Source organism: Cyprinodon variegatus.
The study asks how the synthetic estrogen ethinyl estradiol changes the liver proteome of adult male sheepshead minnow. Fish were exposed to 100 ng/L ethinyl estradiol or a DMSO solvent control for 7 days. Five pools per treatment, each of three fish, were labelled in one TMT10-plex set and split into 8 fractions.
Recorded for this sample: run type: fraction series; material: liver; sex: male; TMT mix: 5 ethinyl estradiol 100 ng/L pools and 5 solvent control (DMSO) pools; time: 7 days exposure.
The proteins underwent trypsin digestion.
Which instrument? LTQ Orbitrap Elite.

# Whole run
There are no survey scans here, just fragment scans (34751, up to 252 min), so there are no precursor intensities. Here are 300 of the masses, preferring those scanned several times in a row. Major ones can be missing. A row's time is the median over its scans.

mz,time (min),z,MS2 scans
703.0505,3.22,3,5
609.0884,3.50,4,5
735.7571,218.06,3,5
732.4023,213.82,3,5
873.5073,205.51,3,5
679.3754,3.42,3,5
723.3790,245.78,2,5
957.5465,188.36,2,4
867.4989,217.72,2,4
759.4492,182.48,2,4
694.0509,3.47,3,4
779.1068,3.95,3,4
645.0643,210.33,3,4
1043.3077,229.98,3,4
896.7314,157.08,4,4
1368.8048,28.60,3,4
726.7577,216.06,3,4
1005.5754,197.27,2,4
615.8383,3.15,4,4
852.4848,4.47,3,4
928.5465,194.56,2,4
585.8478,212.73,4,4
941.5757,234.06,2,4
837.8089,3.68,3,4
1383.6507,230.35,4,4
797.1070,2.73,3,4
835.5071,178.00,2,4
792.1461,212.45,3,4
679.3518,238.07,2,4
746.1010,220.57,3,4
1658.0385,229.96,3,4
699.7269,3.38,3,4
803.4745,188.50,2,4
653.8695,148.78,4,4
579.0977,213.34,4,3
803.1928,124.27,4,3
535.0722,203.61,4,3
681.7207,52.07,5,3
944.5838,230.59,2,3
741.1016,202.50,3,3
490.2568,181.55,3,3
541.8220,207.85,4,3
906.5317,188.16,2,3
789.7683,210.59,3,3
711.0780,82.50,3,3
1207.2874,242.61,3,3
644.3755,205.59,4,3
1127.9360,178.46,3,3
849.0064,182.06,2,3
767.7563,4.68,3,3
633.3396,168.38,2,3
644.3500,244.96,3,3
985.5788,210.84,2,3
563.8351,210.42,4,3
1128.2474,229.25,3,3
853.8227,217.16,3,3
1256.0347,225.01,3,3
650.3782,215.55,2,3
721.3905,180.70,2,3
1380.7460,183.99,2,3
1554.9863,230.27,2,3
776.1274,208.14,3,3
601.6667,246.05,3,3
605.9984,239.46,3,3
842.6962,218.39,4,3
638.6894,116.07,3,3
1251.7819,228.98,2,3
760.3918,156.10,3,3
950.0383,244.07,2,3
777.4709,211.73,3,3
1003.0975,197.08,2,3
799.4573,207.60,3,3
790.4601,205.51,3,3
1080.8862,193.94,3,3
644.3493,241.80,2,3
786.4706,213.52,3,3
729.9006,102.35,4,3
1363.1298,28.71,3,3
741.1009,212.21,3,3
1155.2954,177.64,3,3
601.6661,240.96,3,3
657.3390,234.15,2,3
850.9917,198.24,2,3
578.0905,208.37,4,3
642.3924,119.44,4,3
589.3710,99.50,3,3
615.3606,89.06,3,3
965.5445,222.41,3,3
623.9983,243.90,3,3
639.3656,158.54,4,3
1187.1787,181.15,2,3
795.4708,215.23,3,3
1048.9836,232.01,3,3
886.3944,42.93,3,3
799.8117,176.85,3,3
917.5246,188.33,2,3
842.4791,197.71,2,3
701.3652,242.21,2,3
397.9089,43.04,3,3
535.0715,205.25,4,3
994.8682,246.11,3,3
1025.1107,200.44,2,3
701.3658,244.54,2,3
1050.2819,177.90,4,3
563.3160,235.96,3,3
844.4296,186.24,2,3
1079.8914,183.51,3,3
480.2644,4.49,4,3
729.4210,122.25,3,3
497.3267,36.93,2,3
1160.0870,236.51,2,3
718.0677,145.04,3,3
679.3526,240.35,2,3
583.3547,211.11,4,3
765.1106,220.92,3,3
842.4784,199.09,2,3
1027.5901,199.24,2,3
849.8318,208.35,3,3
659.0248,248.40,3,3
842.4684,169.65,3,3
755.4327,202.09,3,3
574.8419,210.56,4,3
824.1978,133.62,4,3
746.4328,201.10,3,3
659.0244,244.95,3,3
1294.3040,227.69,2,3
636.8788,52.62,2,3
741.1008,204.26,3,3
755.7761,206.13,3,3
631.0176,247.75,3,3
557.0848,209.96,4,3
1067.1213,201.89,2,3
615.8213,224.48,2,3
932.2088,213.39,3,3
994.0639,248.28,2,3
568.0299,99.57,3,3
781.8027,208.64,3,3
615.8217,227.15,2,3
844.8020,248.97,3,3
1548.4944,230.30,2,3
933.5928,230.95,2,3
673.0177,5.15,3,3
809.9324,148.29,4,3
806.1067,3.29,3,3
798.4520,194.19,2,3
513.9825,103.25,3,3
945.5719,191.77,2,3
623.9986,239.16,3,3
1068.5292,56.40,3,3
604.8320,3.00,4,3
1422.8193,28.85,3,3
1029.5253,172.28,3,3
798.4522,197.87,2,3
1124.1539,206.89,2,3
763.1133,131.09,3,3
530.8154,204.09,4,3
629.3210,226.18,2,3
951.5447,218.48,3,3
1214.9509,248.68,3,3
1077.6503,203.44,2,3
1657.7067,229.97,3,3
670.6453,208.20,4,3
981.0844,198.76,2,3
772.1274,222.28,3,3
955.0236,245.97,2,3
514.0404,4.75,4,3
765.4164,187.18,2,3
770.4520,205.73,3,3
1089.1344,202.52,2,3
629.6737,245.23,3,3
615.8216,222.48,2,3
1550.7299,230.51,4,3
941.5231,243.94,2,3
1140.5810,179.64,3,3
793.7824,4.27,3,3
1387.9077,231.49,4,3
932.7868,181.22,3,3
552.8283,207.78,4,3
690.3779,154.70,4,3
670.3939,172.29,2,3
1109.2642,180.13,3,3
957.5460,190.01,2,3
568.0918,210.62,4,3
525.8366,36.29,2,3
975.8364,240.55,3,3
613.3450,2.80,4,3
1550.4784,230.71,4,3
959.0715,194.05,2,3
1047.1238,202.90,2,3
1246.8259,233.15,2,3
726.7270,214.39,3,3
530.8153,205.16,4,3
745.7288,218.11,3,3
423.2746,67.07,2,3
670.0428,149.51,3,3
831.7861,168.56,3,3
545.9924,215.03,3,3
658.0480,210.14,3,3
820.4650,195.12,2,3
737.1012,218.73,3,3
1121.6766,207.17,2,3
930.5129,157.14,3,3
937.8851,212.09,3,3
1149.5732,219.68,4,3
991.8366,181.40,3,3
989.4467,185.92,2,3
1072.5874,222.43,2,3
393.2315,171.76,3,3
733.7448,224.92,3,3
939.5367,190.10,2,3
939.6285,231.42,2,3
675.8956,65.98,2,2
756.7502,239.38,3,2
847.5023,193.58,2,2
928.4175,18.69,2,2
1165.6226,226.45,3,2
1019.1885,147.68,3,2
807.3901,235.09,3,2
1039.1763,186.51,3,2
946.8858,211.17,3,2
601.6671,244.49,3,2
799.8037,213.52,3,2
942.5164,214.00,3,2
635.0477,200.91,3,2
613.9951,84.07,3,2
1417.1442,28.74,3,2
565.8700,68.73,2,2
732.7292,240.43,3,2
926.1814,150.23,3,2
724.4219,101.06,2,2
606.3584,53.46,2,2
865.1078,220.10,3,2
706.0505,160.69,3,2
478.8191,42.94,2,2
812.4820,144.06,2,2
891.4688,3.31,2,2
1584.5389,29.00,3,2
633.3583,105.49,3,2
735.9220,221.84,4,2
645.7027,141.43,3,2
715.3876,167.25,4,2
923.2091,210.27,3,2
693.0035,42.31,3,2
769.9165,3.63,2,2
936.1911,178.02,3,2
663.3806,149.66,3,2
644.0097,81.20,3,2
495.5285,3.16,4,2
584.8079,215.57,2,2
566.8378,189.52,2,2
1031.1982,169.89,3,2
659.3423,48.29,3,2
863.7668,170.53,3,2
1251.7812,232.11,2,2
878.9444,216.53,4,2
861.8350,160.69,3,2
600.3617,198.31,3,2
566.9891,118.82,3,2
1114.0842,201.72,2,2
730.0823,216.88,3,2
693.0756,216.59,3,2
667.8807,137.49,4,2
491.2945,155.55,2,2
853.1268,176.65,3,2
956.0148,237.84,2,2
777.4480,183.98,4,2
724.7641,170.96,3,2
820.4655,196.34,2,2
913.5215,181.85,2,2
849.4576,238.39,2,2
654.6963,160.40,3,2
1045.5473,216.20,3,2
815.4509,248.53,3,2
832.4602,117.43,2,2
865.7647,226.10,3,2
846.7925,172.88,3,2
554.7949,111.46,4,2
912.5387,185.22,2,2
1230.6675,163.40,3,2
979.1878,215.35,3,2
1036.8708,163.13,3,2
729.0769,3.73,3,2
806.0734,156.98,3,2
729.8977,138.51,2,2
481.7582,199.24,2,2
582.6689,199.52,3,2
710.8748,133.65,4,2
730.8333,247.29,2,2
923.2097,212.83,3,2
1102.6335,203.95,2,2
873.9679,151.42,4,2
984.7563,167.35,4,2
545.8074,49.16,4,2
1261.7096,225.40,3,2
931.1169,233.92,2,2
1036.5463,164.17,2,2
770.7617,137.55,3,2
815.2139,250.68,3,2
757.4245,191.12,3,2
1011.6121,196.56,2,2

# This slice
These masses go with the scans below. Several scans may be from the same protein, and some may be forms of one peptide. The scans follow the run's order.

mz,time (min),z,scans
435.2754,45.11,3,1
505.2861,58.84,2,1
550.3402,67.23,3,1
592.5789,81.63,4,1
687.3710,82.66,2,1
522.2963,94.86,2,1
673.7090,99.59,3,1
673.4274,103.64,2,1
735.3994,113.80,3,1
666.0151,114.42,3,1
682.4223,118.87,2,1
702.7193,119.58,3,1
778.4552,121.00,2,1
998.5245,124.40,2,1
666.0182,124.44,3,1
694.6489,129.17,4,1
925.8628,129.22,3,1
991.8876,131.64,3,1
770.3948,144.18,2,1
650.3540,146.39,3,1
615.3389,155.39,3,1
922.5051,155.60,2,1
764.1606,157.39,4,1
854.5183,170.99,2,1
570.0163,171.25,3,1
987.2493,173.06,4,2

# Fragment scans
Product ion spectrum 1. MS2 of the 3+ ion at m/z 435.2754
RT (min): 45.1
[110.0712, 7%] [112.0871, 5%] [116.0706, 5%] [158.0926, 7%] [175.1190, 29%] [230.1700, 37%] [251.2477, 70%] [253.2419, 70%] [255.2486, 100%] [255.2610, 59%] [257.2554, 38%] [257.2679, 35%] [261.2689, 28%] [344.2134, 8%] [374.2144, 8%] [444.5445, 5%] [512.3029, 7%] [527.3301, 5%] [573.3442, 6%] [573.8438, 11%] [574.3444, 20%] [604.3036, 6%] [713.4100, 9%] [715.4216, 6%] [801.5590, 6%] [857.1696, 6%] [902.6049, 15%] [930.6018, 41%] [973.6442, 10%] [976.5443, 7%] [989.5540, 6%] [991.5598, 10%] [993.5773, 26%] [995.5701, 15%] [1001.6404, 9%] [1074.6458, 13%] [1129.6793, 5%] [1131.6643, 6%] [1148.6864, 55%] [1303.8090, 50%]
Proposed sequence: [+229.1629]-LK[+229.1629]TEAQR
Confidence: 90%
Annotated peaks:
y1: 175.1190
y3: 374.2144
y5: 604.3036
b3: 801.5590
b4: 930.6018
b5: 1001.6404
y1-NH3: 158.0926
a4: 902.6049
a5: 973.6442
precursor: 1303.8090
Imm-R-NH3: 112.0871
whole tag: 230.1700

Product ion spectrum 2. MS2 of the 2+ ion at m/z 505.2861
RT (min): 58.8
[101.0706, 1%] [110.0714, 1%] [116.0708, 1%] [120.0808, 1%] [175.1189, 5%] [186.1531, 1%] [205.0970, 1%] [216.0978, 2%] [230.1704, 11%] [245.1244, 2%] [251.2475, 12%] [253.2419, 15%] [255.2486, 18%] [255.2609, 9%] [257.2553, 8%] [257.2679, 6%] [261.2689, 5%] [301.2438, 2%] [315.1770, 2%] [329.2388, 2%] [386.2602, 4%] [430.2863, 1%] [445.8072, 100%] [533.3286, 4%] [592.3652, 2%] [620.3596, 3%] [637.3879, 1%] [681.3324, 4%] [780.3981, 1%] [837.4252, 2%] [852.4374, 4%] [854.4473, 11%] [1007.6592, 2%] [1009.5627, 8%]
Proposed sequence: [+229.1629]-VGFSQSR
Confidence: 90%
Annotated peaks:
y1: 175.1189
y6: 681.3324
b1: 329.2388
b2: 386.2602
b3: 533.3286
b4: 620.3596
y2-NH3: 245.1244
a1: 301.2438
a4: 592.3652
precursor: 1009.5627
Imm-Q: 101.0706
Imm-F: 120.0808
whole tag: 230.1704

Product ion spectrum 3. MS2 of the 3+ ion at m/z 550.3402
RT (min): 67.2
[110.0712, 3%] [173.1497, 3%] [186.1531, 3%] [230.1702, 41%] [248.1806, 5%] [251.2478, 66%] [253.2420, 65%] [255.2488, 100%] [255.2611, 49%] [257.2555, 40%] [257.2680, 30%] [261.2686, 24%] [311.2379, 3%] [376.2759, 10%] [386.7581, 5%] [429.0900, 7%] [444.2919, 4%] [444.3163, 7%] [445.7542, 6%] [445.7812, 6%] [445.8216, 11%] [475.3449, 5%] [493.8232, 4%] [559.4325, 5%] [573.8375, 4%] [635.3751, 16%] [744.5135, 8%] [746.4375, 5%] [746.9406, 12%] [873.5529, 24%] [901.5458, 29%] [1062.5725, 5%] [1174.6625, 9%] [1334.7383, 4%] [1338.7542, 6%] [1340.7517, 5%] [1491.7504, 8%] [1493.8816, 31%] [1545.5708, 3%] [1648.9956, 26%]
Proposed sequence: [+229.1629]-K[+229.1629]GQEIC[+57.0215]VK[+229.1629]
Confidence: 90%
Annotated peaks:
y1: 376.2759
y2: 475.3449
y3: 635.3751
y7: 1062.5725
b3++: 386.7581
b4: 901.5458
b6: 1174.6625
a1: 559.4325
a3: 744.5135
a4: 873.5529
precursor: 1648.9956
whole tag: 230.1702

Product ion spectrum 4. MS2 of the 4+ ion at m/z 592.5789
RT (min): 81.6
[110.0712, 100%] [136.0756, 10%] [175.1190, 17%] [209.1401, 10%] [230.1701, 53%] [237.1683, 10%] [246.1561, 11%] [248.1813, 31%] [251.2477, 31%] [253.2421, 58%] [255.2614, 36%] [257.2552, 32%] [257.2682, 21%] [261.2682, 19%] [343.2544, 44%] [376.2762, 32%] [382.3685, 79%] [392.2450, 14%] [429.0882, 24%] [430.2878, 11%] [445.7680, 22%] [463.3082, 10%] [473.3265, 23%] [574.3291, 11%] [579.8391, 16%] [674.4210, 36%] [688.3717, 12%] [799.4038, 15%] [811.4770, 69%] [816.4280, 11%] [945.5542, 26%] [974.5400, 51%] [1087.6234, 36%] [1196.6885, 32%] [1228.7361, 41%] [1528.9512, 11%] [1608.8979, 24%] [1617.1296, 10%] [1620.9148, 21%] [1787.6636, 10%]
Proposed sequence: [+229.1629]-IPPHHYIHVLDQNTNIAR
Confidence: 99%
Annotated peaks:
y1: 175.1190
y2: 246.1561
y5: 574.3291
y6: 688.3717
y7: 816.4280
b1: 343.2544
b4: 674.4210
b5: 811.4770
b6: 974.5400
b7: 1087.6234
y7-NH3: 799.4038
Imm-H: 110.0712
Imm-Y: 136.0756
whole tag: 230.1701

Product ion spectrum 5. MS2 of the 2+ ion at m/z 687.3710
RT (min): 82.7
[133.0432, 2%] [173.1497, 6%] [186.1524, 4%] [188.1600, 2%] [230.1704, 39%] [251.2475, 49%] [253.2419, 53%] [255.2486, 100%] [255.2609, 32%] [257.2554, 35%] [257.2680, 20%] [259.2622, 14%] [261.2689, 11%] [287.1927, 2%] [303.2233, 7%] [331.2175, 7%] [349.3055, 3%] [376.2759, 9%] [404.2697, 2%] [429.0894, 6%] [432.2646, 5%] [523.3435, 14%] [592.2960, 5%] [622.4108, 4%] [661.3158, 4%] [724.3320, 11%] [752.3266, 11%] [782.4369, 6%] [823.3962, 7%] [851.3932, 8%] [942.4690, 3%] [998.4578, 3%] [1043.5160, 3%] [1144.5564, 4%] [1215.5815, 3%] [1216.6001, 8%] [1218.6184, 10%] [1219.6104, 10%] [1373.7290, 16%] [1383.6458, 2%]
Proposed sequence: [+229.1629]-TTC[+57.0215]C[+57.0215]VFK[+229.1629]
Confidence: 99%
Annotated peaks:
y1: 376.2759
y2: 523.3435
y3: 622.4108
y4: 782.4369
y5: 942.4690
y6: 1043.5160
b1: 331.2175
b2: 432.2646
b3: 592.2960
b4: 752.3266
b5: 851.3932
b6: 998.4578
a1: 303.2233
a2: 404.2697
a4: 724.3320
a5: 823.3962
precursor: 1373.7290
Imm-C(cam): 133.0432
whole tag: 230.1704

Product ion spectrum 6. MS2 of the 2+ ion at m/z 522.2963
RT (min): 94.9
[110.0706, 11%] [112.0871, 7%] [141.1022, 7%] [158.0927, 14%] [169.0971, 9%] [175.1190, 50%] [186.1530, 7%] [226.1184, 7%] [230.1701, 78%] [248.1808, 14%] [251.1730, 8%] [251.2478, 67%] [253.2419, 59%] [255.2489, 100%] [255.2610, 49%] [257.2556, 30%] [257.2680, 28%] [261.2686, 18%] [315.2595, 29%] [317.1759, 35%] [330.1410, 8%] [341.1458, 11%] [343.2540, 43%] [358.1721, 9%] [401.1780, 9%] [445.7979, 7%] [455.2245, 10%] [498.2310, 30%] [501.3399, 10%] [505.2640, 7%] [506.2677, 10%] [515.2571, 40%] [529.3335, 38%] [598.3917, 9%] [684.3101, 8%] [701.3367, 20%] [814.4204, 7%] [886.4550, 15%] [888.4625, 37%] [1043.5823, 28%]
Proposed sequence: [+229.1629]-LWPAGDR
Confidence: 98%
Annotated peaks:
y1: 175.1190
y5: 515.2571
y6: 701.3367
b1: 343.2540
b2: 529.3335
y1-NH3: 158.0927
y3-NH3: 330.1410
y4-NH3: 401.1780
y5-NH3: 498.2310
y6-NH3: 684.3101
a1: 315.2595
a2: 501.3399
a3: 598.3917
precursor: 1043.5823
internal PAG: 226.1184
internal PAGD: 341.1458
Imm-R-NH3: 112.0871
whole tag: 230.1701

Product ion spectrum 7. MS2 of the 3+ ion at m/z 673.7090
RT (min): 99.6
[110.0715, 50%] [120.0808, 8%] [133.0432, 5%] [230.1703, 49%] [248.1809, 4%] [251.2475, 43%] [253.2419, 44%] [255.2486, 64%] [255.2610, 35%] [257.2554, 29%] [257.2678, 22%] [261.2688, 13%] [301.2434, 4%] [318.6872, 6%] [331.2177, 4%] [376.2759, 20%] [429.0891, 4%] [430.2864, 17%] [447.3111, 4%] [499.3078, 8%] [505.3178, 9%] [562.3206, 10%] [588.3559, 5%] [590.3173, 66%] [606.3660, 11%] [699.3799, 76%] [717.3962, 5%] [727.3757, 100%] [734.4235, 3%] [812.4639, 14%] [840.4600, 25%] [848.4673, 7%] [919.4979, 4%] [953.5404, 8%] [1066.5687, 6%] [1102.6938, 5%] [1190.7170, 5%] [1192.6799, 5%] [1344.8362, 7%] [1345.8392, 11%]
Proposed sequence: [+229.1629]-TVC[+57.0215]HLLFANQTEK[+229.1629]
Confidence: 99%
Annotated peaks:
y1: 376.2759
y2: 505.3178
y3: 606.3660
y4: 734.4235
y5: 848.4673
y6: 919.4979
y7: 1066.5687
b1: 331.2177
b2: 430.2864
b3: 590.3173
b4: 727.3757
b5: 840.4600
b6: 953.5404
y3-H2O: 588.3559
y4-NH3: 717.3962
a3: 562.3206
a4: 699.3799
a5: 812.4639
Imm-H: 110.0715
Imm-F: 120.0808
Imm-C(cam): 133.0432
whole tag: 230.1703

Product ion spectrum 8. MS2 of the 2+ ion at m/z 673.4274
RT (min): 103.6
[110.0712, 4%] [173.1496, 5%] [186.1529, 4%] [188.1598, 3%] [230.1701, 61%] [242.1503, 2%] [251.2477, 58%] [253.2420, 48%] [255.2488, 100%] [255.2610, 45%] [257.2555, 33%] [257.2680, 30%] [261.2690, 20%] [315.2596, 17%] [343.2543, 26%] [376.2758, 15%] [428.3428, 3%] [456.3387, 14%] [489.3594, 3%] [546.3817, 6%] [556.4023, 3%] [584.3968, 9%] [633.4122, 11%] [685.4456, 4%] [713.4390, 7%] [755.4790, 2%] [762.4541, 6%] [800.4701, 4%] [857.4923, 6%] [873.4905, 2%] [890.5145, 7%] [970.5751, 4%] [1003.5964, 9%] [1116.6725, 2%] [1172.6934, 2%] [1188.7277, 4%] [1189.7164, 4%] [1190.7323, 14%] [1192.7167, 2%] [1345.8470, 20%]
Proposed sequence: [+229.1629]-LLQESGIK[+229.1629]
Confidence: 99%
Annotated peaks:
y1: 376.2758
y2: 489.3594
y3: 546.3817
y4: 633.4122
y5: 762.4541
y6: 890.5145
y7: 1003.5964
b1: 343.2543
b2: 456.3387
b3: 584.3968
b4: 713.4390
b5: 800.4701
b6: 857.4923
b7: 970.5751
y6-NH3: 873.4905
a1: 315.2596
a2: 428.3428
a3: 556.4023
a4: 685.4456
precursor: 1345.8470
whole tag: 230.1701

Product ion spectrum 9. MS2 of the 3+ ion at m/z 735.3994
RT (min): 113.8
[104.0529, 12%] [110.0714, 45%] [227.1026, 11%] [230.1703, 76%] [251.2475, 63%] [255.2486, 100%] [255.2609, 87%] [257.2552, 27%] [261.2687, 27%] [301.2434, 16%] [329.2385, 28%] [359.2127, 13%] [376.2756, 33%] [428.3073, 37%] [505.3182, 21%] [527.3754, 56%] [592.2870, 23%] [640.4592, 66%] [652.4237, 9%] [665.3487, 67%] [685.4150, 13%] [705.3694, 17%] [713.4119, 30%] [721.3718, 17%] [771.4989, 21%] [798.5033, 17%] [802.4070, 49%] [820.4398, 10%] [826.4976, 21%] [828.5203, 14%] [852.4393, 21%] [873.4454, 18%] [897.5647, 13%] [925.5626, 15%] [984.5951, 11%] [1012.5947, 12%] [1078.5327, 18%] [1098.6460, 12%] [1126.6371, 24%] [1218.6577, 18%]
Proposed sequence: [+229.1629]-VVVLMGSTSDIAHC[+57.0215]EK[+229.1629]
Confidence: 99%
Annotated peaks:
y1: 376.2756
y2: 505.3182
y3: 665.3487
y4: 802.4070
y5: 873.4454
b1: 329.2385
b2: 428.3073
b3: 527.3754
b4: 640.4592
b5: 771.4989
b6: 828.5203
b10: 1218.6577
a1: 301.2434
Imm-M: 104.0529
Imm-H: 110.0714
whole tag: 230.1703

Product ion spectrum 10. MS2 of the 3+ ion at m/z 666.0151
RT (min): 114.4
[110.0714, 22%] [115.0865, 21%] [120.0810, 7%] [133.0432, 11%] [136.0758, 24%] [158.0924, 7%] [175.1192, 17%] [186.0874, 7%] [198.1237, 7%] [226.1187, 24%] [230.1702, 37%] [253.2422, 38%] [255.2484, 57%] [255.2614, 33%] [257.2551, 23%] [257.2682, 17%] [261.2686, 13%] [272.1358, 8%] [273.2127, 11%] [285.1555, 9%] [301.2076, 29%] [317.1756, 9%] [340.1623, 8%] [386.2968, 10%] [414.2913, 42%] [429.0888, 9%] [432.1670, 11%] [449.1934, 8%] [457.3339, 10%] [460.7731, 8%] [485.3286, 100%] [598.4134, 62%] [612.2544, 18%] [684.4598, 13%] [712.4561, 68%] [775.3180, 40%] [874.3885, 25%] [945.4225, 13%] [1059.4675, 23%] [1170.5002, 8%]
Proposed sequence: [+229.1629]-AIALNPQNAVYYC[+57.0215]NR
Confidence: 99%
Annotated peaks:
y1: 175.1192
y3: 449.1934
y4: 612.2544
y5: 775.3180
y6: 874.3885
y7: 945.4225
y8: 1059.4675
b1: 301.2076
b2: 414.2913
b3: 485.3286
b4: 598.4134
b5: 712.4561
y1-NH3: 158.0924
y2-NH3: 272.1358
y3-NH3: 432.1670
y9-NH3: 1170.5002
a1: 273.2127
a2: 386.2968
a3: 457.3339
a5: 684.4598
internal NA: 186.0874
internal PQ-CO: 198.1237
internal PQ: 226.1187
internal NAV: 285.1555
internal NPQ: 340.1623
Imm-C(cam): 133.0432
Imm-Y: 136.0758
whole tag: 230.1702

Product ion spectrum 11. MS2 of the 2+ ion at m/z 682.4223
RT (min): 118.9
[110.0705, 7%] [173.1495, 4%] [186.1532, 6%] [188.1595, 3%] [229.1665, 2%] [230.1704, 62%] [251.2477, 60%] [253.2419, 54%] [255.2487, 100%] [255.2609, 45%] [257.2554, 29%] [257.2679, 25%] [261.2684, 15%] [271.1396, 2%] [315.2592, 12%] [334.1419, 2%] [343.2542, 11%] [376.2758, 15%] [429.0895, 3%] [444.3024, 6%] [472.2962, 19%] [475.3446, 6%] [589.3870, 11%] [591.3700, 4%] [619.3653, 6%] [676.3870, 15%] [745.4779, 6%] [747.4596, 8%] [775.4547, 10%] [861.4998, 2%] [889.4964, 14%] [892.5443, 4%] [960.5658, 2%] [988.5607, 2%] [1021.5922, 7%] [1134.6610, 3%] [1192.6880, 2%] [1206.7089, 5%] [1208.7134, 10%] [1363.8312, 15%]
Proposed sequence: [+229.1629]-IEFGVNVK[+229.1629]
Confidence: 99%
Annotated peaks:
y1: 376.2758
y2: 475.3446
y3: 589.3870
y5: 745.4779
y6: 892.5443
y7: 1021.5922
b1: 343.2542
b2: 472.2962
b3: 619.3653
b4: 676.3870
b5: 775.4547
b6: 889.4964
b7: 988.5607
a1: 315.2592
a2: 444.3024
a3: 591.3700
a5: 747.4596
a6: 861.4998
a7: 960.5658
precursor: 1363.8312
internal GVN: 271.1396
internal EFG: 334.1419
whole tag: 230.1704

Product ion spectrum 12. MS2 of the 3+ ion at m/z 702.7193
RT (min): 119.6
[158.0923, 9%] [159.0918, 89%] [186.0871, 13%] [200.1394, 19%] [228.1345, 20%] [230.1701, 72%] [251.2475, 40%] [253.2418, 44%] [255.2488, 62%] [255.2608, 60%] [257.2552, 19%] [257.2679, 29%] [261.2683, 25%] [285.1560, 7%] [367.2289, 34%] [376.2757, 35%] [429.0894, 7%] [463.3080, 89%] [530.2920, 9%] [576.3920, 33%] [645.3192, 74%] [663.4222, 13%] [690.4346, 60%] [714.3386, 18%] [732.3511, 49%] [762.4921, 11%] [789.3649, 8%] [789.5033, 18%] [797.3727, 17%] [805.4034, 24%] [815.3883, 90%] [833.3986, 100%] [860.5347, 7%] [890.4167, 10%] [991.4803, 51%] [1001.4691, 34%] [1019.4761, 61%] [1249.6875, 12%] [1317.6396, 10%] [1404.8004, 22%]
Proposed sequence: [+229.1629]-HYDSTWINAVNISK[+229.1629]
Confidence: 99%
Annotated peaks:
y1: 376.2757
y2: 463.3080
y3: 576.3920
y4: 690.4346
y5: 789.5033
y6: 860.5347
b1: 367.2289
b2: 530.2920
b3: 645.3192
b4: 732.3511
b5: 833.3986
b6: 1019.4761
b9: 1317.6396
b4-H2O: 714.3386
b5-H2O: 815.3883
b6-H2O: 1001.4691
a5: 805.4034
a6: 991.4803
internal NA-CO: 158.0923
internal NA: 186.0871
internal IN-CO: 200.1394
internal IN: 228.1345
internal NAV: 285.1560
Imm-W: 159.0918
whole tag: 230.1701

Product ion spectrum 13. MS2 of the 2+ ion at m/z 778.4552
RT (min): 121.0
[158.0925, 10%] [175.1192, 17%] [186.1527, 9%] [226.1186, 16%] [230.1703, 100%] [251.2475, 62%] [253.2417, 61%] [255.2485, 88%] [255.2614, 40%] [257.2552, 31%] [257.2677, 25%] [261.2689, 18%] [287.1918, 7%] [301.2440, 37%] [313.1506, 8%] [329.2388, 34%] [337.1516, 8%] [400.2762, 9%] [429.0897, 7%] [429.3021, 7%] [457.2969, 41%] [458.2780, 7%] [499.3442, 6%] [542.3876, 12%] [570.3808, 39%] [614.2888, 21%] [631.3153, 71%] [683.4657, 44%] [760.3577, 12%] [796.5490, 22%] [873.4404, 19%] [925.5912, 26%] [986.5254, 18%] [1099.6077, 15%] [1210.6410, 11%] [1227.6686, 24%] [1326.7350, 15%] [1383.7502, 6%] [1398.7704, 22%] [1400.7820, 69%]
Proposed sequence: [+229.1629]-VQLLLEPQSSGR
Confidence: 99%
Annotated peaks:
y1: 175.1192
y6: 631.3153
y7: 760.3577
y8: 873.4404
y9: 986.5254
y10: 1099.6077
y11: 1227.6686
b1: 329.2388
b2: 457.2969
b3: 570.3808
b4: 683.4657
b5: 796.5490
b6: 925.5912
y1-NH3: 158.0925
y6-NH3: 614.2888
y11-NH3: 1210.6410
a1: 301.2440
a2: 429.3021
a3: 542.3876
internal PQ: 226.1186
internal PQS: 313.1506
whole tag: 230.1703

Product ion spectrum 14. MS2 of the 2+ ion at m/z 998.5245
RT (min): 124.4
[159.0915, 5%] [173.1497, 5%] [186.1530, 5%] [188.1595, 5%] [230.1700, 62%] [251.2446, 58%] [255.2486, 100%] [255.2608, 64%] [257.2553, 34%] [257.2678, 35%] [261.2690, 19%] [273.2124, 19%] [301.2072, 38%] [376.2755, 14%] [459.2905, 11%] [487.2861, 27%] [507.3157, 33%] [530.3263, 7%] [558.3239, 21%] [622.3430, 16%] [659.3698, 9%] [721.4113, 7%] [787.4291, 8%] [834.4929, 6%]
Proposed sequence: [+229.1629]-AWATQNC[+57.0215]TLVDMK[+229.1629]
Confidence: 99%
Annotated peaks:
y1: 376.2755
y2: 507.3157
y3: 622.3430
y4: 721.4113
y5: 834.4929
b1: 301.2072
b2: 487.2861
b3: 558.3239
b4: 659.3698
b5: 787.4291
a1: 273.2124
a2: 459.2905
a3: 530.3263
Imm-W: 159.0915
whole tag: 230.1700

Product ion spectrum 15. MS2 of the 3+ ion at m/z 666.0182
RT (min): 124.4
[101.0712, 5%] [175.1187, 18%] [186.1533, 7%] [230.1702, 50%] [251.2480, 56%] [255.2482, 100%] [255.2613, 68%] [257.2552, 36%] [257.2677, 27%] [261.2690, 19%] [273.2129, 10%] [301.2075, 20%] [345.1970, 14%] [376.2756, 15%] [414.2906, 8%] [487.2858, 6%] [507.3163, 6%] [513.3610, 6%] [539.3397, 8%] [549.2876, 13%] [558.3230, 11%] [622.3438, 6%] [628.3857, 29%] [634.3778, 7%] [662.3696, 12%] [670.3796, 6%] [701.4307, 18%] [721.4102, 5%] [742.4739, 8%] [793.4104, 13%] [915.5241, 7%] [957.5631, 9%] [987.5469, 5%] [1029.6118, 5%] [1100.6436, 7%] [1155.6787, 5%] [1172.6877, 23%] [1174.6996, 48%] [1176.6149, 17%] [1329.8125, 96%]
Same neutral mass as scan 14, in a different charge state and at about the same time. Recurring here: scan 14's b1, b2, b3, y1, y2, y3 and y4.
Proposed sequence: [+229.1629]-AWATQNC[+57.0215]TLVDMK[+229.1629]
Confidence: 90%
Annotated peaks:
y1: 376.2756
y2: 507.3163
y3: 622.3438
y4: 721.4102
b1: 301.2075
b2: 487.2858
b3: 558.3230
a1: 273.2129
Imm-Q: 101.0712
whole tag: 230.1702
Probable second peptide in the scan: [+229.1629]-DFGLMYK[+229.1629]/2 at m/z 666.38, with y2 539.3397, b3 549.2876, b4 662.3696, y3 670.3796, b5 793.4104, y6 987.5469

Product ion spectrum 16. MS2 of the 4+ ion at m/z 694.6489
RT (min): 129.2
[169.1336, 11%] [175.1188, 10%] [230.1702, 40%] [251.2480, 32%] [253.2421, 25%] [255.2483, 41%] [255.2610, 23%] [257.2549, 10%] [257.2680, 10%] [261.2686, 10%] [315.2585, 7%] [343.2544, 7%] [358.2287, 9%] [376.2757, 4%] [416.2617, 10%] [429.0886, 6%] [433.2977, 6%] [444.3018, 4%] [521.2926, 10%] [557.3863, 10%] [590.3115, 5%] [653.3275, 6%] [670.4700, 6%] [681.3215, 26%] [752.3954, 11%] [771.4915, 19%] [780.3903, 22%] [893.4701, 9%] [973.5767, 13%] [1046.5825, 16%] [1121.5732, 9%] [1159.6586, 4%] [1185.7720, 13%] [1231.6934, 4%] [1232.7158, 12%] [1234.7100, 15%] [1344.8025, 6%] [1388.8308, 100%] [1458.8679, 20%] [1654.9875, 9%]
Proposed sequence: [+229.1629]-QYC[+57.0215]VILDPVGTDGK[+229.1629]PQLGK[+229.1629]
Confidence: 99%
Annotated peaks:
y1: 376.2757
y2: 433.2977
y5: 771.4915
y7: 1185.7720
y10: 1458.8679
y12: 1654.9875
b1: 358.2287
b2: 521.2926
b3: 681.3215
b4: 780.3903
b5: 893.4701
a3: 653.3275
a4: 752.3954
whole tag: 230.1702

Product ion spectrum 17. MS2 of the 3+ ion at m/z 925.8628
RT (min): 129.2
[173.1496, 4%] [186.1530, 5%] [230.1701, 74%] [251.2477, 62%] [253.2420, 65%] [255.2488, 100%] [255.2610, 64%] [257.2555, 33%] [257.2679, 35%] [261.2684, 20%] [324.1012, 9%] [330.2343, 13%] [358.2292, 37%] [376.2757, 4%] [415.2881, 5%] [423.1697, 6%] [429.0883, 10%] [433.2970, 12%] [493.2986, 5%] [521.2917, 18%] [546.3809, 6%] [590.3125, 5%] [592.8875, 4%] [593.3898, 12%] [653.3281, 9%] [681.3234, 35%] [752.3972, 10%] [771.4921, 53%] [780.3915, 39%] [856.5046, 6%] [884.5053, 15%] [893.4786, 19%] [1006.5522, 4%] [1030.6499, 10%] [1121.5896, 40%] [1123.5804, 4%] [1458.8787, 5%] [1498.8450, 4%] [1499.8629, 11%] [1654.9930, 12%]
The same neutral mass as scan 16, in a different charge state and at about the same time. Recurring here: scan 16's b3, b4, b5, y1, y2, y5, y10 and y12.
Proposed sequence: [+229.1629]-QYC[+57.0215]VILDPVGTDGK[+229.1629]PQLGK[+229.1629]
Confidence: 99%
Annotated peaks:
y1: 376.2757
y2: 433.2970
y3: 546.3809
y5: 771.4921
y7++: 593.3898
y10: 1458.8787
y12: 1654.9930
b1: 358.2292
b2: 521.2917
b3: 681.3234
b4: 780.3915
b5: 893.4786
b6: 1006.5522
b7: 1121.5896
y2-H2O: 415.2881
a1: 330.2343
a2: 493.2986
a3: 653.3281
a4: 752.3972
internal YC[+57.0215]V: 423.1697
whole tag: 230.1701

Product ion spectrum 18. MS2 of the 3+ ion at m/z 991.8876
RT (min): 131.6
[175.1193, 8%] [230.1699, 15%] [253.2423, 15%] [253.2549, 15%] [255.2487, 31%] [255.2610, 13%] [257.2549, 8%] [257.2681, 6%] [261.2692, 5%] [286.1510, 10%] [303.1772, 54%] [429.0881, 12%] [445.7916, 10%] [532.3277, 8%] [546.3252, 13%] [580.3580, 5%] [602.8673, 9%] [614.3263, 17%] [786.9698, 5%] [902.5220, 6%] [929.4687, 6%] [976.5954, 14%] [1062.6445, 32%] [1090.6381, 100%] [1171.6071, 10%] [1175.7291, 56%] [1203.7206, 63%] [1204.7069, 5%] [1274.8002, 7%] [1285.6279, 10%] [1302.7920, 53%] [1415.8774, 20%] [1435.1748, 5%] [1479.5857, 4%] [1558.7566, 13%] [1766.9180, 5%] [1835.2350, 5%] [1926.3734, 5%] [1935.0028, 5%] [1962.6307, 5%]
Proposed sequence: [+229.1629]-FK[+229.1629]QNNLVISSVDIQSVEPVDQR
Confidence: 99%
Annotated peaks:
y1: 175.1193
y2: 303.1772
y5: 614.3263
y8: 929.4687
y11: 1285.6279
y14: 1558.7566
b4: 976.5954
b5: 1090.6381
b6: 1203.7206
b7: 1302.7920
b8: 1415.8774
b12++: 902.5220
y2-NH3: 286.1510
a5: 1062.6445
a6: 1175.7291
a7: 1274.8002
whole tag: 230.1699

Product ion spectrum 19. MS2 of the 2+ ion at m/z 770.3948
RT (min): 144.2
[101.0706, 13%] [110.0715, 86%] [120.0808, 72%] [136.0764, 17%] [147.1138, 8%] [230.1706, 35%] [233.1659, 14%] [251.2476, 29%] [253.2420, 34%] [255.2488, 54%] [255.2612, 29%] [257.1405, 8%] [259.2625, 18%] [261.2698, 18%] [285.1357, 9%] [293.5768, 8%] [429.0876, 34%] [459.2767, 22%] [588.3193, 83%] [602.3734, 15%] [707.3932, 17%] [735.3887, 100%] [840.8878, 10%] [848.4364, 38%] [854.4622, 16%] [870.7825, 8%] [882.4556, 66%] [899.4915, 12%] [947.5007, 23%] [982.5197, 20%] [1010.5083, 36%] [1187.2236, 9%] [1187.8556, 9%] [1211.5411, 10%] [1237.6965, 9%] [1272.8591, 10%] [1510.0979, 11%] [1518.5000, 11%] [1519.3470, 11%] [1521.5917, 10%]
Proposed sequence: [+229.1629]-TQEFFQHFLN
Confidence: 45%
Annotated peaks:
b2: 459.2767
b3: 588.3193
b4: 735.3887
b5: 882.4556
b6: 1010.5083
a4: 707.3932
a5: 854.4622
a6: 982.5197
internal HF-CO: 257.1405
internal HF: 285.1357
Imm-Q: 101.0706
Imm-H: 110.0715
Imm-F: 120.0808
whole tag: 230.1706

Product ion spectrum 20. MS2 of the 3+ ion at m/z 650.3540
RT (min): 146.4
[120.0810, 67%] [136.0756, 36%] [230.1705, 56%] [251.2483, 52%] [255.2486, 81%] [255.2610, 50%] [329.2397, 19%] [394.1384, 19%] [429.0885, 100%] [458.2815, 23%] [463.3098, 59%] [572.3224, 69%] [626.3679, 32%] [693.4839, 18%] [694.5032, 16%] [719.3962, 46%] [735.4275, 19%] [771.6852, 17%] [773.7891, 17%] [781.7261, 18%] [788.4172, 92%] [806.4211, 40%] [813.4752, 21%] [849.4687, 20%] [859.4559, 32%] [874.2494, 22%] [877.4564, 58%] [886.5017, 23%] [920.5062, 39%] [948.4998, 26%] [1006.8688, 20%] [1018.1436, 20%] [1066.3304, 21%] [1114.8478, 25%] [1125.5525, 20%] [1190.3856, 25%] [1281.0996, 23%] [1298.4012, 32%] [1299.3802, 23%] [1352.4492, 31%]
Proposed sequence: [+229.1629]-VENFSAAVEFYSK[+229.1629]
Confidence: 99%
Annotated peaks:
y2: 463.3098
y3: 626.3679
b1: 329.2397
b2: 458.2815
b3: 572.3224
b4: 719.3962
b5: 806.4211
b6: 877.4564
b7: 948.4998
b5-H2O: 788.4172
b6-H2O: 859.4559
a6: 849.4687
a7: 920.5062
Imm-F: 120.0810
Imm-Y: 136.0756
whole tag: 230.1705

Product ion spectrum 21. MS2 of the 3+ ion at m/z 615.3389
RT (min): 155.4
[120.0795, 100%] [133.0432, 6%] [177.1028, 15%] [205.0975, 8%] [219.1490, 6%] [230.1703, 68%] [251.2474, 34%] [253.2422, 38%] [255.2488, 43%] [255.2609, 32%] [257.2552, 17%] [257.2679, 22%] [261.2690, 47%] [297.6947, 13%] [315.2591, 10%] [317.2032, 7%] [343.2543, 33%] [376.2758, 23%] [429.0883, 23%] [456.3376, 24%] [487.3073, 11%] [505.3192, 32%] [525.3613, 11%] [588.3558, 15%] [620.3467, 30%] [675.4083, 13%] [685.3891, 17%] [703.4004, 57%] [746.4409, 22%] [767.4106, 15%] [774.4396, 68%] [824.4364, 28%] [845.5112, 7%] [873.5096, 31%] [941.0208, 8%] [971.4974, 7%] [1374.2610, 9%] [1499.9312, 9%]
Proposed sequence: [+229.1629]-IIC[+57.0215]SAVFGFDEK[+229.1629]
Confidence: 99%
Annotated peaks:
y1: 376.2758
y2: 505.3192
y3: 620.3467
y4: 767.4106
y5: 824.4364
y6: 971.4974
b1: 343.2543
b2: 456.3376
b4: 703.4004
b5: 774.4396
b6: 873.5096
y2-H2O: 487.3073
b4-H2O: 685.3891
a1: 315.2591
a4: 675.4083
a5: 746.4409
a6: 845.5112
internal FG-CO: 177.1028
internal FG: 205.0975
Imm-F: 120.0795
Imm-C(cam): 133.0432
whole tag: 230.1703

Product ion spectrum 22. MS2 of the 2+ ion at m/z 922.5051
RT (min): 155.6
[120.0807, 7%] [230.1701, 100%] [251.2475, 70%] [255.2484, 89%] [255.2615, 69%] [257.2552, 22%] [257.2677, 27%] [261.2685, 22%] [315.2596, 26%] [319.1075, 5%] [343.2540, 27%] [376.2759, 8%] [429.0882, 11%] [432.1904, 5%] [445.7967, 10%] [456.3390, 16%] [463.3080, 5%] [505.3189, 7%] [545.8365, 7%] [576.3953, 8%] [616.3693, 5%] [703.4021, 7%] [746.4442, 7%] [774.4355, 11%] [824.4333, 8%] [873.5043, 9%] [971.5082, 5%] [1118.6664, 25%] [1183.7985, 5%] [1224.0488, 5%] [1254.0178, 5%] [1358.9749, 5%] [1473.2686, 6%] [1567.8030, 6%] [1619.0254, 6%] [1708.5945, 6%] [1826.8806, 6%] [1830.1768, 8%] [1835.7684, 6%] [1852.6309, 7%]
The same neutral mass as scan 21, at another charge and at about the same time. Recurring here: that scan's b2, b4, b5, b6, y1, y2, y5 and y6.
Proposed sequence: [+229.1629]-IIC[+57.0215]SAVFGFDEK[+229.1629]
Confidence: 99%
Annotated peaks:
y1: 376.2759
y2: 505.3189
y5: 824.4333
y6: 971.5082
b1: 343.2540
b2: 456.3390
b3: 616.3693
b4: 703.4021
b5: 774.4355
b6: 873.5043
a1: 315.2596
a5: 746.4442
Imm-F: 120.0807
whole tag: 230.1701

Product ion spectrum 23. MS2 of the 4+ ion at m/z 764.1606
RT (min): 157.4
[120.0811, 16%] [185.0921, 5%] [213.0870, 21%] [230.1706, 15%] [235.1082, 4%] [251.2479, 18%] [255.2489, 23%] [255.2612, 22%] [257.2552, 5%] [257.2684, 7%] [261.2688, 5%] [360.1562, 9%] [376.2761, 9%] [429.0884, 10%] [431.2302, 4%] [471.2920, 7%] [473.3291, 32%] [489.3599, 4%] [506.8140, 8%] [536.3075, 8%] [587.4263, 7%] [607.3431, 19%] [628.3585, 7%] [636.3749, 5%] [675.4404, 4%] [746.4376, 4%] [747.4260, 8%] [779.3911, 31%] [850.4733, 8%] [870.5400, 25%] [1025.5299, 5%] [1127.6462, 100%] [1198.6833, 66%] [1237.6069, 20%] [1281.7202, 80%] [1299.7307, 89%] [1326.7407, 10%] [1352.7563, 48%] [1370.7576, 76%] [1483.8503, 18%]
Proposed sequence: [+229.1629]-K[+229.1629]PADAADATALFSVPDFVGDAC[+57.0215]K[+229.1629]
Confidence: 99%
Annotated peaks:
y1: 376.2761
y2: 536.3075
y3: 607.3431
y5: 779.3911
y7: 1025.5299
y9: 1237.6069
b1: 587.4263
b4: 870.5400
b5++: 471.2920
b6++: 506.8140
b7: 1127.6462
b8: 1198.6833
b9: 1299.7307
b10: 1370.7576
b11: 1483.8503
b9-H2O: 1281.7202
b10-H2O: 1352.7563
b13-H2O++: 850.4733
internal PD-CO: 185.0921
internal PD: 213.0870
internal FS: 235.1082
internal PDF: 360.1562
internal FSVP: 431.2302
Imm-F: 120.0811
whole tag: 230.1706

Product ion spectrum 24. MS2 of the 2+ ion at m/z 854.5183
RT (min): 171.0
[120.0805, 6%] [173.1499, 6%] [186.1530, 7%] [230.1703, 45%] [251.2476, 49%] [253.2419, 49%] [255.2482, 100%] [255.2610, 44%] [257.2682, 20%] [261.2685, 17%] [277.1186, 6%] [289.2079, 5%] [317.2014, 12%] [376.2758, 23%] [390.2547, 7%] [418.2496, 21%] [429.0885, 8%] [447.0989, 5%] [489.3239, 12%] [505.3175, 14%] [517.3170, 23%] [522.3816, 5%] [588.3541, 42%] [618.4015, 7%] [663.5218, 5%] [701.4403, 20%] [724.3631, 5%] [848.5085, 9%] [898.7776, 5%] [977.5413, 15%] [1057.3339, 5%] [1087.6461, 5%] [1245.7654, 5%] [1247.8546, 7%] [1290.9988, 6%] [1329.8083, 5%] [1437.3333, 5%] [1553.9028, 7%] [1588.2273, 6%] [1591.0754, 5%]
Proposed sequence: [+229.1629]-STVAIFEILEK[+229.1629]
Confidence: 99%
Annotated peaks:
y1: 376.2758
y2: 505.3175
y3: 618.4015
b1: 317.2014
b2: 418.2496
b3: 517.3170
b4: 588.3541
b5: 701.4403
b6: 848.5085
b7: 977.5413
a1: 289.2079
a2: 390.2547
a3: 489.3239
Imm-F: 120.0805
whole tag: 230.1703

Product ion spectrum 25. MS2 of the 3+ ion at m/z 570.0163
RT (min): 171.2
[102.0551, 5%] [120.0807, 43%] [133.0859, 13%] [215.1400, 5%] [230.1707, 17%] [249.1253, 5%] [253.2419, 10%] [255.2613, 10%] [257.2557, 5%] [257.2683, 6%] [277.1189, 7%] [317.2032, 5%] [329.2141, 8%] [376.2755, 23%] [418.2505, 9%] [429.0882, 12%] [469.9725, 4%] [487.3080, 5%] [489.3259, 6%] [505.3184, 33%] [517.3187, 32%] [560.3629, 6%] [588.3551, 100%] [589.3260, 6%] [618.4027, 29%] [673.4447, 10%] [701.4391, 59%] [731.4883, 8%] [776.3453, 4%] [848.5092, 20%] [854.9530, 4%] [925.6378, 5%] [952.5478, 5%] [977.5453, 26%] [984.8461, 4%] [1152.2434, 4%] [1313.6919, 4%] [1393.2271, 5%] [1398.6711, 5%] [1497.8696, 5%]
The same neutral mass as scan 24, at another charge and at about the same time. Recurring here: scan 24's b3, b4, b5, b6, b7, y1, y2 and y3.
Proposed sequence: [+229.1629]-STVAIFEILEK[+229.1629]
Confidence: 99%
Annotated peaks:
y1: 376.2755
y2: 505.3184
y3: 618.4027
y4: 731.4883
b1: 317.2032
b2: 418.2505
b3: 517.3187
b4: 588.3551
b5: 701.4391
b6: 848.5092
b7: 977.5453
y2-H2O: 487.3080
a3: 489.3259
a4: 560.3629
a5: 673.4447
internal FE-CO: 249.1253
internal FE: 277.1189
Imm-E: 102.0551
Imm-F: 120.0807
whole tag: 230.1707

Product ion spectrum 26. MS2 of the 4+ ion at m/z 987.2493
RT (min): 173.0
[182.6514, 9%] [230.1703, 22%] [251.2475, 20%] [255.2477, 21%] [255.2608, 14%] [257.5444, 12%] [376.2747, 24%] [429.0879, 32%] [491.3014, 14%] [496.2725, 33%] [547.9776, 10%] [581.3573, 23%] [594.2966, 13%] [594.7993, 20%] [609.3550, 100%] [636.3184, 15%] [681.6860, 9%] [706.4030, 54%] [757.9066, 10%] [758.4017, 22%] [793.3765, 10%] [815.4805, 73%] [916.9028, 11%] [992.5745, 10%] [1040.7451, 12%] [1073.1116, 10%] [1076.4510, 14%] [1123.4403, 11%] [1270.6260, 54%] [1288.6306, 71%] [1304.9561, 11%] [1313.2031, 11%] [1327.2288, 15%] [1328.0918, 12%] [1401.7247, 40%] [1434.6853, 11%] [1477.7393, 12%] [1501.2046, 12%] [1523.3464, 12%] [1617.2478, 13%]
Proposed sequence: [+229.1629]-EHLPPPGDDTLILMC[+57.0215]GPPPMIQFAC[+57.0215]NPNLDK[+229.1629]
Confidence: 90%
Annotated peaks:
y1: 376.2747
y2: 491.3014
y5: 815.4805
b2: 496.2725
b3: 609.3550
b4: 706.4030
b9++: 594.2966
b10: 1288.6306
b11: 1401.7247
b12++: 757.9066
b10-H2O: 1270.6260
a3: 581.3573
whole tag: 230.1703

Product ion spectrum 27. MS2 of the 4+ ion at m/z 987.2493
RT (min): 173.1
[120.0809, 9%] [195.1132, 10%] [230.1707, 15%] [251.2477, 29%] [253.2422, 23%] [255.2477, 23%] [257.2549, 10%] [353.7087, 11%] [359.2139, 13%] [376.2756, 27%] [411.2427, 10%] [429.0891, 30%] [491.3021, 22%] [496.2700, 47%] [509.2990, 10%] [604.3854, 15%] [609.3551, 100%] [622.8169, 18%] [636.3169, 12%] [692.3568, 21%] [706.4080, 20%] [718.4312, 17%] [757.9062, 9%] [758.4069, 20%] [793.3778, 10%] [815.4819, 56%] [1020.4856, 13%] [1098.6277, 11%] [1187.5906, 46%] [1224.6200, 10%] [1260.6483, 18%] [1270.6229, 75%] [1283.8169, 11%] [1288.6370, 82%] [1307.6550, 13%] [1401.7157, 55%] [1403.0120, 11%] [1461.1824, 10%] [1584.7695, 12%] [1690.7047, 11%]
The same precursor as scan 26 and at about the same time. Recurring here: that scan's b3, b4, b10, b11, b12++, y1, y2 and y5.
Proposed sequence: [+229.1629]-EHLPPPGDDTLILMC[+57.0215]GPPPMIQFAC[+57.0215]NPNLDK[+229.1629]
Confidence: 90%
Annotated peaks:
y1: 376.2756
y2: 491.3021
y3: 604.3854
y4: 718.4312
y5: 815.4819
y9: 1307.6550
b1: 359.2139
b2: 496.2700
b3: 609.3551
b4: 706.4080
b4++: 353.7087
b9: 1187.5906
b10: 1288.6370
b11: 1401.7157
b12++: 757.9062
b10-H2O: 1270.6229
b11-H2O++: 692.3568
a10: 1260.6483
internal PP: 195.1132
Imm-F: 120.0809
whole tag: 230.1707

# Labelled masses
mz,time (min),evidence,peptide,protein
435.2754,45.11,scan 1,[+229.1629]-LK[+229.1629]TEAQR,Major vault protein (A0A3Q2D114)
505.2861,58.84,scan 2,[+229.1629]-VGFSQSR,NADH-cytochrome b5 reductase (A0A3Q2D5K5)
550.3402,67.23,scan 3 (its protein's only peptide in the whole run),[+229.1629]-K[+229.1629]GQEIC[+57.0215]VK[+229.1629],Eukaryotic translation initiation factor 5B (A0A3Q2EE39) (rests on one peptide)
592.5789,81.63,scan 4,[+229.1629]-IPPHHYIHVLDQNTNIAR,Major vault protein (A0A3Q2D114)
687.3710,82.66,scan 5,[+229.1629]-TTC[+57.0215]C[+57.0215]VFK[+229.1629],PurE domain-containing protein (A0A3Q2CUQ0)
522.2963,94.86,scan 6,[+229.1629]-LWPAGDR,PurE domain-containing protein (A0A3Q2CUQ0)
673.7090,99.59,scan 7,[+229.1629]-TVC[+57.0215]HLLFANQTEK[+229.1629],NADH-cytochrome b5 reductase (A0A3Q2D5K5)
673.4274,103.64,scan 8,[+229.1629]-LLQESGIK[+229.1629],PurE domain-containing protein (A0A3Q2CUQ0)
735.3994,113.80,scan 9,[+229.1629]-VVVLMGSTSDIAHC[+57.0215]EK[+229.1629],PurE domain-containing protein (A0A3Q2CUQ0)
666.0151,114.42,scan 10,[+229.1629]-AIALNPQNAVYYC[+57.0215]NR,Small glutamine-rich tetratricopeptide repeat-containing protein alpha (A0A3Q2CMU7)
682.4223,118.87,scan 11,[+229.1629]-IEFGVNVK[+229.1629],PurE domain-containing protein (A0A3Q2CUQ0)
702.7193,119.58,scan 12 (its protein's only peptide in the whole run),[+229.1629]-HYDSTWINAVNISK[+229.1629],Direct IAP-binding protein with low pI (A0A3Q2GMS0) (rests on one peptide)
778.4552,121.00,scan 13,[+229.1629]-VQLLLEPQSSGR,PurE domain-containing protein (A0A3Q2CUQ0)
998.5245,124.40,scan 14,[+229.1629]-AWATQNC[+57.0215]TLVDMK[+229.1629],PurE domain-containing protein (A0A3Q2CUQ0)
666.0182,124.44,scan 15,[+229.1629]-AWATQNC[+57.0215]TLVDMK[+229.1629],PurE domain-containing protein (A0A3Q2CUQ0)
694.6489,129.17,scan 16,[+229.1629]-QYC[+57.0215]VILDPVGTDGK[+229.1629]PQLGK[+229.1629],Major vault protein (A0A3Q2D114)
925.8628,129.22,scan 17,[+229.1629]-QYC[+57.0215]VILDPVGTDGK[+229.1629]PQLGK[+229.1629],Major vault protein (A0A3Q2D114)
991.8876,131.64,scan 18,[+229.1629]-FK[+229.1629]QNNLVISSVDIQSVEPVDQR,Major vault protein (A0A3Q2D114)
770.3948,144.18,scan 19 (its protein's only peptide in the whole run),[+229.1629]-TQEFFQHFLN (only a guess),"phosphoinositide 5-phosphatase (A0A3Q2EBI2), if the peptide is right (rests on one peptide)"
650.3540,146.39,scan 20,[+229.1629]-VENFSAAVEFYSK[+229.1629],Small glutamine-rich tetratricopeptide repeat-containing protein alpha (A0A3Q2CMU7)
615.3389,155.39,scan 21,[+229.1629]-IIC[+57.0215]SAVFGFDEK[+229.1629],Major vault protein (A0A3Q2D114)
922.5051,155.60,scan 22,[+229.1629]-IIC[+57.0215]SAVFGFDEK[+229.1629],Major vault protein (A0A3Q2D114)
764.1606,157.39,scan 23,[+229.1629]-K[+229.1629]PADAADATALFSVPDFVGDAC[+57.0215]K[+229.1629],Major vault protein (A0A3Q2D114)
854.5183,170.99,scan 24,[+229.1629]-STVAIFEILEK[+229.1629],PurE domain-containing protein (A0A3Q2CUQ0)
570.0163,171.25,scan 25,[+229.1629]-STVAIFEILEK[+229.1629],PurE domain-containing protein (A0A3Q2CUQ0)
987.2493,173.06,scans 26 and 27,[+229.1629]-EHLPPPGDDTLILMC[+57.0215]GPPPMIQFAC[+57.0215]NPNLDK[+229.1629],NADH-cytochrome b5 reductase (A0A3Q2D5K5)

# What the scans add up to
- Scans 1, 4, 16, 17, 18, 21, 22 and 23: 6 peptides of Major vault protein (A0A3Q2D114). These scans cover residues 23-40, 293-311, 583-605, 630-641, 650-671 and 768-774 of its 881 residues.
- Scans 2, 7, 26 and 27: 3 peptides of NADH-cytochrome b5 reductase (A0A3Q2D5K5). These scans cover residues 200-212 and 258-295 of its 299 residues.
- Scans 5, 6, 8, 9, 11, 13, 14, 15, 24 and 25: 8 peptides of PurE domain-containing protein (A0A3Q2CUQ0). These scans cover residues 662-676, 770-801, 818-824 and 858-885 of its 1027 residues.
- Scans 10 and 20: 2 peptides of Small glutamine-rich tetratricopeptide repeat-containing protein alpha (A0A3Q2CMU7). These scans cover residues 105-132 of its 374 residues.